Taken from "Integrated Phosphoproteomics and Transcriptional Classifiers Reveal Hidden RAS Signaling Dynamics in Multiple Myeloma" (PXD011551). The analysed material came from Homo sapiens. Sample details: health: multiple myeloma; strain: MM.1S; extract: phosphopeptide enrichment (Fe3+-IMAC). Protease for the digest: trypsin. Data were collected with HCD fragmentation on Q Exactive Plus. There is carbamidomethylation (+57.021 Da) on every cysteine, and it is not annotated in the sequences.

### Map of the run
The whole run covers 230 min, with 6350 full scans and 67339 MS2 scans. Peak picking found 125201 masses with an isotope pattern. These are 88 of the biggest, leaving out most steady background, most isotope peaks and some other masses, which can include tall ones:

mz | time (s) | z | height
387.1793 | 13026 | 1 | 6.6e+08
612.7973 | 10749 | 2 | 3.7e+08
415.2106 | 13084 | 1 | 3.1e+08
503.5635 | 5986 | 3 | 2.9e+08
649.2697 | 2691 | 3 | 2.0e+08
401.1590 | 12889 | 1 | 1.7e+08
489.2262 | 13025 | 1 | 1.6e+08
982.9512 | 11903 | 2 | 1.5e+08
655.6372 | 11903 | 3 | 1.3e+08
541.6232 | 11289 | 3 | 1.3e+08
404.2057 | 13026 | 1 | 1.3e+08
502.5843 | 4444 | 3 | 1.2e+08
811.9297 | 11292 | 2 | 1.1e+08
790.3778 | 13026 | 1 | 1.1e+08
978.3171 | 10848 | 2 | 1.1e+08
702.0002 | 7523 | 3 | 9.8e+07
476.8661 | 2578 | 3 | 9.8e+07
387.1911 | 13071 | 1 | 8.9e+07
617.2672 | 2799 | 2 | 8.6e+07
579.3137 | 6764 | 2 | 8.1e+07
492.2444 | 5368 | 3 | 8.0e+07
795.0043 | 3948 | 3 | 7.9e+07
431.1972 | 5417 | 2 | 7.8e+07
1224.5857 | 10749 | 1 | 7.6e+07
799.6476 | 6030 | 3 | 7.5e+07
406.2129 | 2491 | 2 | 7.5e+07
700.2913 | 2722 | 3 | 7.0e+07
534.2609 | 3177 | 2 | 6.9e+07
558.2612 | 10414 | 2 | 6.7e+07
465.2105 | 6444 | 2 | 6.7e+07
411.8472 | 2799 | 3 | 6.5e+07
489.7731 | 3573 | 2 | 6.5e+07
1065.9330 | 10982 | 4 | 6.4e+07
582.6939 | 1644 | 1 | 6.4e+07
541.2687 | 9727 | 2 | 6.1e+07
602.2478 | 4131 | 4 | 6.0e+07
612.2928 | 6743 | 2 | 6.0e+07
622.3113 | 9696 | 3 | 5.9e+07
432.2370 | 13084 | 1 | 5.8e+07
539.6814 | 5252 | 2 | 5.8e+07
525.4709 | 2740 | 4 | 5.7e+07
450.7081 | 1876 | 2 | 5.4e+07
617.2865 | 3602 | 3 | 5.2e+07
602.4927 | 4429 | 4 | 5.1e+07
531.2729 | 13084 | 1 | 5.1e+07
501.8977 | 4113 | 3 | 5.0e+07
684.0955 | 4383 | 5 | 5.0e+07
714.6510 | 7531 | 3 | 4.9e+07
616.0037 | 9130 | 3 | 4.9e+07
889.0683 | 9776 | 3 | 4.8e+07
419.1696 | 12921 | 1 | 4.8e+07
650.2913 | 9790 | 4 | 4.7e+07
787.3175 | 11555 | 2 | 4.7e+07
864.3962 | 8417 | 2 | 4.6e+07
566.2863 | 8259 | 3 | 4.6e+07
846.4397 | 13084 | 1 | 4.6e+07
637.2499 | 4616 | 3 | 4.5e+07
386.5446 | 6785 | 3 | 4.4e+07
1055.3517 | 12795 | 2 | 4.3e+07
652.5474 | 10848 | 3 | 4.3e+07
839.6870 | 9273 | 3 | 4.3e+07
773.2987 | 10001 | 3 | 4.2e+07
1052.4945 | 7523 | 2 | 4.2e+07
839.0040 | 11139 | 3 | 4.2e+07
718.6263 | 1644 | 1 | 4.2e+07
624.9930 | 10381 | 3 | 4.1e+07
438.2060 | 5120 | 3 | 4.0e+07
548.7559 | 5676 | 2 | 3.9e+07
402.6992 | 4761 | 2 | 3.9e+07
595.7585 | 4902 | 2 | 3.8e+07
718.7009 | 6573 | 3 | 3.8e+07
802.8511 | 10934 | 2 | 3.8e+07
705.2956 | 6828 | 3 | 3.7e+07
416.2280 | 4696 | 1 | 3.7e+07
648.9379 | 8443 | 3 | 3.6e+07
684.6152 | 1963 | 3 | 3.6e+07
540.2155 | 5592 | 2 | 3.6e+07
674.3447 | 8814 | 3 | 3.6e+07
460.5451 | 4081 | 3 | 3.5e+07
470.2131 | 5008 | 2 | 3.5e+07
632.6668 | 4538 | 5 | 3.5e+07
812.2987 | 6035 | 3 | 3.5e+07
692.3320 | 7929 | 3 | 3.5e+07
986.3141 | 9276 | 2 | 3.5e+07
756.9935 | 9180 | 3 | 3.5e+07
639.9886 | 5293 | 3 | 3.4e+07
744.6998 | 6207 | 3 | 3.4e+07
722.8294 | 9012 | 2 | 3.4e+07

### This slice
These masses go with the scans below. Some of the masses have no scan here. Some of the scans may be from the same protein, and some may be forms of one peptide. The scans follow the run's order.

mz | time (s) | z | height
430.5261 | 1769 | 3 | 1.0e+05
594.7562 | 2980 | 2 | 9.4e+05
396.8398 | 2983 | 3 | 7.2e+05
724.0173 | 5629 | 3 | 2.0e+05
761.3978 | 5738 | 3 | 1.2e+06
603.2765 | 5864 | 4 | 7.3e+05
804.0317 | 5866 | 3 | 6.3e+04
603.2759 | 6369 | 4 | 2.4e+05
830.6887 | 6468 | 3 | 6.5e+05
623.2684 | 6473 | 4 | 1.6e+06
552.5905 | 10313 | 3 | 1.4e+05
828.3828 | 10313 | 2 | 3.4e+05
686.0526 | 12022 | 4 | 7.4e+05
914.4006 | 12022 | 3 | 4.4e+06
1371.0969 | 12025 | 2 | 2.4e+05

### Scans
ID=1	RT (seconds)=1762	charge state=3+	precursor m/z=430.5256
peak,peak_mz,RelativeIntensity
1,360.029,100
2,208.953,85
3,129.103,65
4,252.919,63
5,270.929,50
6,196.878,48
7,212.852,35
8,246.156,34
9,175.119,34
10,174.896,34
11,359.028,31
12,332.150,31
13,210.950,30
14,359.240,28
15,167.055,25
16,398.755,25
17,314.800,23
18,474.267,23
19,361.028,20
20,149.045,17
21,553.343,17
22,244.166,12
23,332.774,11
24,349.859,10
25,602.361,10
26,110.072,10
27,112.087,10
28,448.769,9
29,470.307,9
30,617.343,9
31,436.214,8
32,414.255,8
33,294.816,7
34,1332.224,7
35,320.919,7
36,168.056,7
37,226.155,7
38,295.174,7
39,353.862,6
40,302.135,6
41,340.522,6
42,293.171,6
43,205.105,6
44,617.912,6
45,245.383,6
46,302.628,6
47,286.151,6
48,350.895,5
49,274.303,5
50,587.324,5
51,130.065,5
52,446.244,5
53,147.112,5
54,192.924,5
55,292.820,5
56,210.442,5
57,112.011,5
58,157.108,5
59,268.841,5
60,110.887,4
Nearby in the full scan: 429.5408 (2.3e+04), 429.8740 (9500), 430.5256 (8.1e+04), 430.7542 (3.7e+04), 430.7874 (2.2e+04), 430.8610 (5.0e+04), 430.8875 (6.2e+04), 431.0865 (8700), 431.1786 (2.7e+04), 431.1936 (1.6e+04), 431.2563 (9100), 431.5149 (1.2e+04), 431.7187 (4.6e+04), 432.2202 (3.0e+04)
Ions assigned: 246.16 (y2), 175.12 (y1), 359.24 (y3), 474.27 (y4), 602.36 (y5), 112.09 (immonium R-NH3), 448.77 (y8-H3PO4++), 414.26 (y7++), 293.17 (y5-NH3++), 157.11 (y1-H2O)
Ranking:
1. S[Phospho]QS[Phospho]PKKDIAR | 90%
Source protein: Protein SCAF11 (SCAF11, Q99590)

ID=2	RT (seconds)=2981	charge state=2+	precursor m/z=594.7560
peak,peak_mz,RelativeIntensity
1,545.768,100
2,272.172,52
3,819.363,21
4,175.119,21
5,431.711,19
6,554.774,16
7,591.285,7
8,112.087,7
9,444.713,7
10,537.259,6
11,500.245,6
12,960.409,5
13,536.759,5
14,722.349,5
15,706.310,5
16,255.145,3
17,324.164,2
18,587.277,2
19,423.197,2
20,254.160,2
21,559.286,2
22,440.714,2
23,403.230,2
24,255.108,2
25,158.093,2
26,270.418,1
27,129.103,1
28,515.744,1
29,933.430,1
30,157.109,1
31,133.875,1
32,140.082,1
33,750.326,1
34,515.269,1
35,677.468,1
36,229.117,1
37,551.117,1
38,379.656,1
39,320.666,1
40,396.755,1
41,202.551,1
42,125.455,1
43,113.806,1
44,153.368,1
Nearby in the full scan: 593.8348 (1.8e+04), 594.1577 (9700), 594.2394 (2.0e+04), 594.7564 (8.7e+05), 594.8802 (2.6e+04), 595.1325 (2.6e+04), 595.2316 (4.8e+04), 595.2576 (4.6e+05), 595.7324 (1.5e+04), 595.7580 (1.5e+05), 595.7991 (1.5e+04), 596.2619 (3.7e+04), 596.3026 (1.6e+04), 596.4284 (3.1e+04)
Ions assigned: 545.77 (precursor-H3PO4++), 272.17 (y2), 819.36 (b7-H3PO4), 175.12 (y1), 431.71 (y7-H3PO4++), 591.29 (y5-H3PO4), 112.09 (immonium R-NH3), 500.25 (b4), 706.31 (y6-H3PO4), 255.15 (y2-NH3), 587.28 (b5), 254.16 (y2-H2O), 559.29 (a5), 158.09 (y1-NH3), 157.11 (y1-H2O), 229.12 (b2)
Ranking:
1. IDRDSYS[Phospho]PR | 99%
Source protein: Protein SCAF11 (SCAF11, Q99590)

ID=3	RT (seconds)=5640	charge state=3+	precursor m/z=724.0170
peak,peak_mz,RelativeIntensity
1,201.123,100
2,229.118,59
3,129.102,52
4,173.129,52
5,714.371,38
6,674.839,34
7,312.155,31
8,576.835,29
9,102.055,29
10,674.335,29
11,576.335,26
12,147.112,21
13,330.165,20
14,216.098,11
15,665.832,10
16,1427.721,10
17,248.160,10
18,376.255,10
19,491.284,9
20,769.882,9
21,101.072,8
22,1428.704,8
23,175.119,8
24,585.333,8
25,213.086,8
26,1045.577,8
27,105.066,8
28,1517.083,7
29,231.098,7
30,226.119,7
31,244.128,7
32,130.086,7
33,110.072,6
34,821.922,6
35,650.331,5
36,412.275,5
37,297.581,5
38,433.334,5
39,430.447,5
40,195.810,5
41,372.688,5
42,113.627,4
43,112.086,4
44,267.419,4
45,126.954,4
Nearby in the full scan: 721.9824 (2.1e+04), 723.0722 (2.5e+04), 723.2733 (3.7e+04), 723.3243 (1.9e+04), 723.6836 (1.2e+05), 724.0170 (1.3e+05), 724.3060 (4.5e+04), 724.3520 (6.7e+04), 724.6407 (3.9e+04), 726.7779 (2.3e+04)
Ions assigned: 201.12 (a2), 229.12 (b2), 129.10 (y1-H2O), 714.37 (y13-H3PO4++), 312.16 (b3-H2O), 102.06 (immonium E), 147.11 (y1), 330.17 (b3), 216.10 (internal SQ), 248.16 (y2), 376.26 (y3), 491.28 (y4), 101.07 (immonium Q), 213.09 (internal ET-H2O), 1045.58 (y9), 231.10 (internal ET), 226.12 (internal QP), 244.13 (internal KD), 130.09 (y1-NH3), 821.92 (y15-H3PO4++)
Ranking:
1. VETVSQPSES[Phospho]PKDTIDKTK isolated at M+1 | 80%
2. VETVSQPS[Phospho]ESPKDTIDKTK isolated at M+1 | 15%
Positional isomers that this scan does not fully resolve.
Source protein: Protein SCAF11 (SCAF11, Q99590)

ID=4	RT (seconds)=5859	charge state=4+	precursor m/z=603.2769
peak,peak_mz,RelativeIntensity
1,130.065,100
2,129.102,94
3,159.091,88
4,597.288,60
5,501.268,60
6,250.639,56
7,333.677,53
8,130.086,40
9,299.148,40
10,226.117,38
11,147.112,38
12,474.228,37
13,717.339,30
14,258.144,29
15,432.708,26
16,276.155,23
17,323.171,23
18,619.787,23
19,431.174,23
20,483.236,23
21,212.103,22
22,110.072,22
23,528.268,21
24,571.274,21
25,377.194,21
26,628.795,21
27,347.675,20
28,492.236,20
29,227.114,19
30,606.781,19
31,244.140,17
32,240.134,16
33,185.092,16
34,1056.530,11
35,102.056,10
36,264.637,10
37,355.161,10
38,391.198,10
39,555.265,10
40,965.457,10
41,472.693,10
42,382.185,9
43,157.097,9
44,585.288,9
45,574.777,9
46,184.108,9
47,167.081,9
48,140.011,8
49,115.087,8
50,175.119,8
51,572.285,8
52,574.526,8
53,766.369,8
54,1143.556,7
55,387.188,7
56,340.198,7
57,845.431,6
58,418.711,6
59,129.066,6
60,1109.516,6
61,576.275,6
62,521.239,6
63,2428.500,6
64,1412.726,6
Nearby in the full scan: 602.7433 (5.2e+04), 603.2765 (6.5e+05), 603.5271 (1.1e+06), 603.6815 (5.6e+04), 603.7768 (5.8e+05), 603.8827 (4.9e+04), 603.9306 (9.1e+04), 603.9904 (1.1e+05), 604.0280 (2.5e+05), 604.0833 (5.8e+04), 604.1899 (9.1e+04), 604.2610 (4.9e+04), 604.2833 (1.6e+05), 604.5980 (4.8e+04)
Ions assigned: 129.10 (y1-H2O), 159.09 (immonium W), 597.29 (b5-H3PO4), 501.27 (y4), 130.09 (y1-NH3), 299.15 (b5-H3PO4++), 226.12 (internal PQ), 147.11 (y1), 717.34 (y6), 258.14 (y2-H2O), 276.16 (y2), 431.17 (b7-H2O++), 212.10 (internal PN), 110.07 (immonium H), 528.27 (b4), 628.80 (b11-H3PO4++), 347.68 (b6-H3PO4++), 492.24 (b9-H3PO4++), 227.11 (b2-NH3), 244.14 (b2), 185.09 (internal PS), 1056.53 (y9), 102.06 (immonium E), 264.64 (b4++), 355.16 (internal PQE), 157.10 (internal PS-CO), 585.29 (y5-NH3), 184.11 (internal PN-CO), 167.08 (internal PS-H2O), 572.29 (y10++), 766.37 (y13++), 1143.56 (y10), 387.19 (y3-NH3), 340.20 (internal PNK), 845.43 (y7)
Ranking:
1. SRFHS[Phospho]PSTTWSPNKDTPQEK | 99%
Source protein: Protein SCAF11 (SCAF11, Q99590)

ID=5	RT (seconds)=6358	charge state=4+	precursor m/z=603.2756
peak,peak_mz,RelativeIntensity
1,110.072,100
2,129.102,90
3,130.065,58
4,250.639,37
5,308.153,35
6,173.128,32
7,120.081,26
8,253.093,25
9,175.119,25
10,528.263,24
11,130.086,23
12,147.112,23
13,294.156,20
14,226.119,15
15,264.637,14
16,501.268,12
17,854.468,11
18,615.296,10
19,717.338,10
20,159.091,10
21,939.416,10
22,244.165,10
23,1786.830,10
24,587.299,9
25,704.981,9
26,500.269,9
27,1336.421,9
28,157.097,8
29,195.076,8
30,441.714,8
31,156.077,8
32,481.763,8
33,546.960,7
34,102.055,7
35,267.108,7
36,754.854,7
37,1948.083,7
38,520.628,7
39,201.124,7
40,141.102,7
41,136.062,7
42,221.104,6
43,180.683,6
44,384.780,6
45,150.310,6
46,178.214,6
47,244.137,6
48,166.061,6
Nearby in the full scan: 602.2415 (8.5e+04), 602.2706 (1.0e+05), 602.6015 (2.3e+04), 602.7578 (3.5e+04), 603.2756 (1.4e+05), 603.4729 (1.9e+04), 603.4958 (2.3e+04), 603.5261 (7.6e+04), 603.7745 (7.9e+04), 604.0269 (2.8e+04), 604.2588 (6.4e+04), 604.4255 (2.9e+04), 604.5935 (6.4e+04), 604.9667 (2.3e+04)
Ions assigned: 110.07 (immonium H), 129.10 (y1-H2O), 308.15 (b5++), 120.08 (immonium F), 528.26 (b4), 130.09 (y1-NH3), 147.11 (y1), 264.64 (b4++), 501.27 (y4), 615.30 (b5), 717.34 (y6), 159.09 (immonium W), 587.30 (a5), 500.27 (a4), 441.71 (b8-H2O++), 102.06 (immonium E), 244.14 (b2)
Ranking:
1. SRFHSPSTTWS[Phospho]PNKDTPQEK | 35%
2. SRFHSPS[Phospho]TTWSPNKDTPQEK | 30%
3. SRFHSPST[Phospho]TWSPNKDTPQEK | 20%
4. other | 15%
Positional isomers that this scan does not fully resolve.
Source protein: Protein SCAF11 (SCAF11, Q99590)

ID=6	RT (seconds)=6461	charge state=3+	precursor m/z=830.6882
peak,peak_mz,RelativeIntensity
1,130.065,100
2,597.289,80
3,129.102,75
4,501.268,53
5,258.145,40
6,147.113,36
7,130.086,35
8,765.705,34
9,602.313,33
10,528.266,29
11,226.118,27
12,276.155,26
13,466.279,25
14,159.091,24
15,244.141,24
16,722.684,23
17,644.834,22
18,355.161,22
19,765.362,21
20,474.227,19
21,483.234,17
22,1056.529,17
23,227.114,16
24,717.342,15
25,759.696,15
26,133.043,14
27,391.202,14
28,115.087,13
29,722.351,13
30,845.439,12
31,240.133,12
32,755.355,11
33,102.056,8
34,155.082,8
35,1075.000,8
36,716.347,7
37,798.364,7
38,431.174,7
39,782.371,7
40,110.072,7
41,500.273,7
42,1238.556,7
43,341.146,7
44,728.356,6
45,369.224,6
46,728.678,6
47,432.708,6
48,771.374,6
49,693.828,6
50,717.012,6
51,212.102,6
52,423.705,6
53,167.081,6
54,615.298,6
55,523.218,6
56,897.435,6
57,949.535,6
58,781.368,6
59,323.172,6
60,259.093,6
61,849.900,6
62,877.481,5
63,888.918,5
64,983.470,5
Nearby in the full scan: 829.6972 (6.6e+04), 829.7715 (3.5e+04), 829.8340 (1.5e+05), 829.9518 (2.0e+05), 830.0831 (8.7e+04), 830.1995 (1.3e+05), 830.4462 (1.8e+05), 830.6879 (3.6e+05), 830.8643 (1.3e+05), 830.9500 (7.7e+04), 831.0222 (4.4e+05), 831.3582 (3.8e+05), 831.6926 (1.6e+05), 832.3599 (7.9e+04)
Ions assigned: 597.29 (b5-H2O), 129.10 (y1-H2O), 501.27 (y4), 258.15 (y2-H2O), 147.11 (y1), 130.09 (y1-NH3), 602.31 (y5), 528.27 (b4), 226.12 (internal PQ), 276.16 (y2), 159.09 (immonium W), 244.14 (b2), 355.16 (internal PQE), 1056.53 (y9), 227.11 (b2-NH3), 717.34 (y6), 391.20 (b3), 845.44 (y7), 102.06 (immonium E), 431.17 (b7-H2O++), 110.07 (immonium H), 500.27 (a4), 212.10 (internal PN), 615.30 (b5), 781.37 (b7-H3PO4), 983.47 (b9-H3PO4)
Ranking:
1. SRFHSPS[Phospho]TTWS[Phospho]PNKDTPQEK | 35%
2. SRFHS[Phospho]PSTTWS[Phospho]PNKDTPQEK | 30%
3. SRFHSPSTT[Phospho]WS[Phospho]PNKDTPQEK | 15%
4. SRFHSPST[Phospho]TWS[Phospho]PNKDTPQEK | 15%
Positional isomers that this scan does not fully resolve.
Source protein: Protein SCAF11 (SCAF11, Q99590)

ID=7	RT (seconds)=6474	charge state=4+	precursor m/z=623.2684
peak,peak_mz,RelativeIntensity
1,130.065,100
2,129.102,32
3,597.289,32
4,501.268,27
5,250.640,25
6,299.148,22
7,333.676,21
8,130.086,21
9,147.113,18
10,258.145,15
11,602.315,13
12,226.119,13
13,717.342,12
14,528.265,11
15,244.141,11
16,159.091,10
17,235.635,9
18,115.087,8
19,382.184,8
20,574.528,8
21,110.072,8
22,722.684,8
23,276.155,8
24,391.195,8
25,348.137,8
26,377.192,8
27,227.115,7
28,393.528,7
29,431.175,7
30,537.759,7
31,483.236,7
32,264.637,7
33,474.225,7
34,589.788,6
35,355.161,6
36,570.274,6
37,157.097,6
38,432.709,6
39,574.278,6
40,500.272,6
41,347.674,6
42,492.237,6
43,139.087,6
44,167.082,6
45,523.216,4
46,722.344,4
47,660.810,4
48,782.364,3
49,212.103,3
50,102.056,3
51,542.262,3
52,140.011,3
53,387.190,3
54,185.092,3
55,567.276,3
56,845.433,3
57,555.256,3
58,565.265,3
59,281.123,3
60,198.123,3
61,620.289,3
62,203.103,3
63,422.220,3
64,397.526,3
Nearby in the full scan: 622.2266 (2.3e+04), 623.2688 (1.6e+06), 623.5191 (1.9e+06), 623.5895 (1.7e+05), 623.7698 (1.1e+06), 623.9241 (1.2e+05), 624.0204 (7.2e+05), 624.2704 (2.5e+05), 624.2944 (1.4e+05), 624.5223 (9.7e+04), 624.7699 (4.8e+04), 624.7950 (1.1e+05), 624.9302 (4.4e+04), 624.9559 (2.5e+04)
Relative to scan 4, the neutral mass is about 79.97 Da heavier. Shared peaks include scan 4's b2, b4, b4++, y1, y2, y4, y6 and y7.
Ions assigned: 129.10 (y1-H2O), 597.29 (b5-H3PO4), 501.27 (y4), 299.15 (b5-H3PO4++), 130.09 (y1-NH3), 147.11 (y1), 258.15 (y2-H2O), 602.32 (y5), 226.12 (internal PQ), 717.34 (y6), 528.27 (b4), 244.14 (b2), 159.09 (immonium W), 110.07 (immonium H), 276.16 (y2), 391.20 (b7-H3PO4++), 348.14 (b5++), 227.12 (b2-NH3), 431.18 (b7-H2O++), 264.64 (b4++), 355.16 (internal PQE), 157.10 (internal PS-CO), 500.27 (a4), 347.67 (b6-H3PO4++), 492.24 (b9-H3PO4++), 167.08 (internal PS-H2O), 212.10 (internal PN), 102.06 (immonium E), 387.19 (y3-NH3), 185.09 (internal PS), 845.43 (y7), 198.12 (internal PQ-CO), 203.10 (internal TT)
Ranking:
1. SRFHS[Phospho]PSTTWS[Phospho]PNKDTPQEK | 90%
2. SRFHS[Phospho]PS[Phospho]TTWSPNKDTPQEK | 5%
Positional isomers that this scan does not fully resolve.
Source protein: Protein SCAF11 (SCAF11, Q99590)

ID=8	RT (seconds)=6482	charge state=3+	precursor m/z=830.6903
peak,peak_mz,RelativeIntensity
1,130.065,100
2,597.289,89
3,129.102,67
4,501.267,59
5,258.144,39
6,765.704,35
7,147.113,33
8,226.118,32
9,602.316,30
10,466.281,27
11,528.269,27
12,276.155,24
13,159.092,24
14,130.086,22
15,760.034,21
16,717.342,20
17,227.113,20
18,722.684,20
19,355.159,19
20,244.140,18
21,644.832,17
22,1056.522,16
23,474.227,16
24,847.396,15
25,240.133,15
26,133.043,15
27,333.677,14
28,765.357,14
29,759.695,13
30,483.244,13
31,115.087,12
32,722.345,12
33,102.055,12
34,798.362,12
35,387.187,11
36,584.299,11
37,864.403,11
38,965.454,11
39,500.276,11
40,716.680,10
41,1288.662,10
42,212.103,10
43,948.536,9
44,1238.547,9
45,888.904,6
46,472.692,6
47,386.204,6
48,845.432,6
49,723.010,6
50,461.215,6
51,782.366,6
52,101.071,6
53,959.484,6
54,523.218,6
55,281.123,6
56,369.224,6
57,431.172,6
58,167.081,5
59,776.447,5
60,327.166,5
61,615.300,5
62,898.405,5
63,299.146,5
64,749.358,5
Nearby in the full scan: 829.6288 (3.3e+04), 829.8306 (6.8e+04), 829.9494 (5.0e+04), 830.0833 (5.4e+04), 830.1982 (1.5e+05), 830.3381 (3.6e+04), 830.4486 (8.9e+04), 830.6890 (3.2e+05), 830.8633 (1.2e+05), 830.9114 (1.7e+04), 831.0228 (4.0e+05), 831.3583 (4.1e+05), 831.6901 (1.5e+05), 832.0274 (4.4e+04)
Same neutral mass as scan 7, at another charge and at about the same time. The peaks in common include that scan's b2, b4, y1, y2, y4, y5, y6 and y7.
Ions assigned: 597.29 (b5-H3PO4), 129.10 (y1-H2O), 501.27 (y4), 258.14 (y2-H2O), 147.11 (y1), 226.12 (internal PQ), 602.32 (y5), 528.27 (b4), 276.16 (y2), 159.09 (immonium W), 130.09 (y1-NH3), 717.34 (y6), 227.11 (b2-NH3), 355.16 (internal PQE), 244.14 (b2), 1056.52 (y9), 102.06 (immonium E), 387.19 (y3-NH3), 584.30 (y5-H2O), 500.28 (a4), 212.10 (internal PN), 386.20 (y3-H2O), 845.43 (y7), 101.07 (immonium Q), 959.48 (y8), 431.17 (b7-H2O++), 327.17 (internal TPQ), 898.41 (y15++), 299.15 (b5-H3PO4++)
Ranking:
1. SRFHS[Phospho]PSTTWS[Phospho]PNKDTPQEK | 60%
2. SRFHS[Phospho]PS[Phospho]TTWSPNKDTPQEK | 15%
3. SRFHS[Phospho]PSTT[Phospho]WSPNKDTPQEK | 5%
4. other | 20%
Positional isomers that this scan does not fully resolve.
Source protein: Protein SCAF11 (SCAF11, Q99590), if the peptide is right

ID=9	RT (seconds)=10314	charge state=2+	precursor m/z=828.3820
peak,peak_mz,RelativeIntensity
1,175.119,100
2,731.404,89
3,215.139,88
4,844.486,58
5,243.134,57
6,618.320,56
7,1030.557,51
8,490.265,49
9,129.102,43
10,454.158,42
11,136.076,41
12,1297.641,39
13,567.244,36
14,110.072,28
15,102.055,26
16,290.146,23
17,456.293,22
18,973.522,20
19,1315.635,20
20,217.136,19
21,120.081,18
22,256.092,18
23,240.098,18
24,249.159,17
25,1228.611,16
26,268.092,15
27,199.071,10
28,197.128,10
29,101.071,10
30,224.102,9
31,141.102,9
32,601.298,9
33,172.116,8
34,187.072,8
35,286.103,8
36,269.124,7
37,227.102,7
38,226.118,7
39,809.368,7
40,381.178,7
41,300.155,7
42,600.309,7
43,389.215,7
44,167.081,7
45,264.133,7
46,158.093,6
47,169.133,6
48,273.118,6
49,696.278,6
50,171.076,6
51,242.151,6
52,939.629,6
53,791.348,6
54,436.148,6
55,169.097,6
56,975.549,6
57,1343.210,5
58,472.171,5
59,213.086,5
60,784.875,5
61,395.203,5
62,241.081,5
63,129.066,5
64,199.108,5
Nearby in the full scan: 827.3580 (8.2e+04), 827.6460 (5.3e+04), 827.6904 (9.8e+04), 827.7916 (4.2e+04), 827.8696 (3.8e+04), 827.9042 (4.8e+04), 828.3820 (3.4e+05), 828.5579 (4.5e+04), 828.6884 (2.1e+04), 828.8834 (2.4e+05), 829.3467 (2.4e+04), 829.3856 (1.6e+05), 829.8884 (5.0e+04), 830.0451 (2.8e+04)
Ions assigned: 175.12 (y1), 731.40 (y6), 215.14 (a2), 844.49 (y7), 243.13 (b2), 618.32 (y5), 1030.56 (y9), 490.27 (y4), 102.06 (immonium E), 290.15 (y2), 973.52 (y8), 1315.64 (y12-H3PO4), 1228.61 (y11-H3PO4), 101.07 (immonium Q), 601.30 (y5-NH3), 187.07 (internal EG), 300.16 (internal GEI), 600.31 (y5-H2O), 389.22 (y3), 158.09 (y1-NH3), 273.12 (y2-NH3), 242.15 (internal IQ)
Ranking:
1. LESS[Phospho]EGEIIQTVDR | 85%
2. LES[Phospho]SEGEIIQTVDR | 10%
Positional isomers that this scan does not fully resolve.
Source protein: Protein SCAF11 (SCAF11, Q99590)

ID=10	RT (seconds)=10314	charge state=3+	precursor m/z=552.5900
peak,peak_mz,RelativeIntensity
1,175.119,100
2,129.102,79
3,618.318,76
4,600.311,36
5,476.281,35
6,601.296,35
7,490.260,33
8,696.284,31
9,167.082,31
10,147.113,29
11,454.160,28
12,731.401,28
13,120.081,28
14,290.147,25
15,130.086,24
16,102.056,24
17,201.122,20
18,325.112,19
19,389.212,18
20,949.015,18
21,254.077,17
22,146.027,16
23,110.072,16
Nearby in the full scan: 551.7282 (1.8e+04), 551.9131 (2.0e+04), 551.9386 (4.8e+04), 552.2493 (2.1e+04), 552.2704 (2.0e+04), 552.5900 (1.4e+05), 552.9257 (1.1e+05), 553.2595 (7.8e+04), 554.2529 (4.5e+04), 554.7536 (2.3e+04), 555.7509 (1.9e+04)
Ions assigned: 175.12 (y1), 618.32 (y5), 600.31 (y5-H2O), 601.30 (y5-NH3), 490.26 (y4), 731.40 (y6), 290.15 (y2), 102.06 (immonium E), 201.12 (internal TV), 389.21 (y3)
Ranking:
1. LES[Phospho]SEGEIIQTVDR | 45%
2. LESS[Phospho]EGEIIQTVDR | 40%
Positional isomers that this scan does not fully resolve.
Source protein: Protein SCAF11 (SCAF11, Q99590)

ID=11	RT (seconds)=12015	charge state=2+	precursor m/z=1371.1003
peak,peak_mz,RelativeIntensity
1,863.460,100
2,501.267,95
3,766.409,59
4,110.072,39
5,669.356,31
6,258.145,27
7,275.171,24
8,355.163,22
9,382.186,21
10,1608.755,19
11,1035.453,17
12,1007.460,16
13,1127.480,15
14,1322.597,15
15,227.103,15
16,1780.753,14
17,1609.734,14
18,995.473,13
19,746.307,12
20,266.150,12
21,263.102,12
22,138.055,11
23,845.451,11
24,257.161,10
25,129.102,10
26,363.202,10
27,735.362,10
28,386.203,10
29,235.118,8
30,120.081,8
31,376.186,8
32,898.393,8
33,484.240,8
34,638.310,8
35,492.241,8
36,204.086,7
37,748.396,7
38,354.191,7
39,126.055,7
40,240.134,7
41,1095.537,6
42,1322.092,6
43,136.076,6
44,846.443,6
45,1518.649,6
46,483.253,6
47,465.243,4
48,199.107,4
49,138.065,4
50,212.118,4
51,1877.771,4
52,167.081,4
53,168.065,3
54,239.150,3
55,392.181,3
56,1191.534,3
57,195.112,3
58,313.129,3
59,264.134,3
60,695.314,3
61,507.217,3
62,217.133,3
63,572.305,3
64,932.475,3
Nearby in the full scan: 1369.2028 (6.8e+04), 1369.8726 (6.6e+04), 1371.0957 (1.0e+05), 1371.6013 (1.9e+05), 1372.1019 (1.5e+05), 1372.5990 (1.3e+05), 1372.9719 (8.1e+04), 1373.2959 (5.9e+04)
Ions assigned: 863.46 (y8), 501.27 (y4), 766.41 (y7), 110.07 (immonium H), 669.36 (y6), 258.15 (y2-NH3), 275.17 (y2), 355.16 (internal PEQ), 382.19 (internal PFH), 1608.76 (y15-H3PO4), 1035.45 (b8), 1007.46 (a8), 1322.60 (precursor-H3PO4++ isotope), 227.10 (internal PE), 1780.75 (b15-H3PO4), 995.47 (y18-H3PO4++), 746.31 (y13-NH3++), 266.15 (internal PPA), 263.10 (b2), 845.45 (y8-H2O), 257.16 (y2-H2O), 129.10 (y1-H2O), 363.20 (internal PPPA), 386.20 (y3-H2O), 235.12 (internal HP), 120.08 (immonium F), 376.19 (b3), 898.39 (b7), 484.24 (y4-NH3), 492.24 (internal PPAPE), 748.40 (y7-H2O), 1095.54 (y10-H3PO4), 1322.09 (precursor-H3PO4++), 136.08 (immonium Y), 483.25 (y4-H2O), 199.11 (internal PT), 392.18 (internal DIY), 195.11 (internal PP), 695.31 (internal PFHPTD), 572.31 (y5), 932.48 (y9-H3PO4)
Ranking:
1. FDIYDPFHPTDEAYS[Phospho]PPPAPEQK | 98%
Source protein: Splicing factor, arginine/serine-rich 19 (SCAF1, Q9H7N4)

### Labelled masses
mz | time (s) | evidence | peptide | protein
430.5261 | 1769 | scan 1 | S[Phospho]QS[Phospho]PKKDIAR | SCAF11
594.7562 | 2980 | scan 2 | IDRDSYS[Phospho]PR | SCAF11
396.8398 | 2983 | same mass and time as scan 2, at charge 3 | IDRDSYS[Phospho]PR | SCAF11
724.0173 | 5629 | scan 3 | VETVSQPSES[Phospho]PKDTIDKTK isolated at M+1 (site uncertain) | SCAF11
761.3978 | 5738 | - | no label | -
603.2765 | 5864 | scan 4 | SRFHS[Phospho]PSTTWSPNKDTPQEK | SCAF11
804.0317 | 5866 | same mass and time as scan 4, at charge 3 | SRFHS[Phospho]PSTTWSPNKDTPQEK | SCAF11
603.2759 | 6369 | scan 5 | SRFHSPSTTWS[Phospho]PNKDTPQEK (site uncertain) | SCAF11
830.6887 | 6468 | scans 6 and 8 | SRFHS[Phospho]PSTTWS[Phospho]PNKDTPQEK (uncertain) | SCAF11, if the peptide is right
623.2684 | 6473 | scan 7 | SRFHS[Phospho]PSTTWS[Phospho]PNKDTPQEK (site uncertain) | SCAF11
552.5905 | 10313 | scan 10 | LES[Phospho]SEGEIIQTVDR (site uncertain) | SCAF11
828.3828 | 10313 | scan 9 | LESS[Phospho]EGEIIQTVDR (site uncertain) | SCAF11
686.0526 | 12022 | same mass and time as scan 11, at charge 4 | FDIYDPFHPTDEAYS[Phospho]PPPAPEQK | SCAF1
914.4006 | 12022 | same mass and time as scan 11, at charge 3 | FDIYDPFHPTDEAYS[Phospho]PPPAPEQK | SCAF1
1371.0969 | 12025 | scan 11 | FDIYDPFHPTDEAYS[Phospho]PPPAPEQK | SCAF1

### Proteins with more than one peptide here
- Scans 1, 2, 3, 4, 5, 6, 7, 9 and 10: 5 peptides of Protein SCAF11 (SCAF11, Q99590). These scans cover residues 611-624, 767-785, 792-811, 848-857 and 957-965 of its 1463 residues. Scan 8 may belong here too.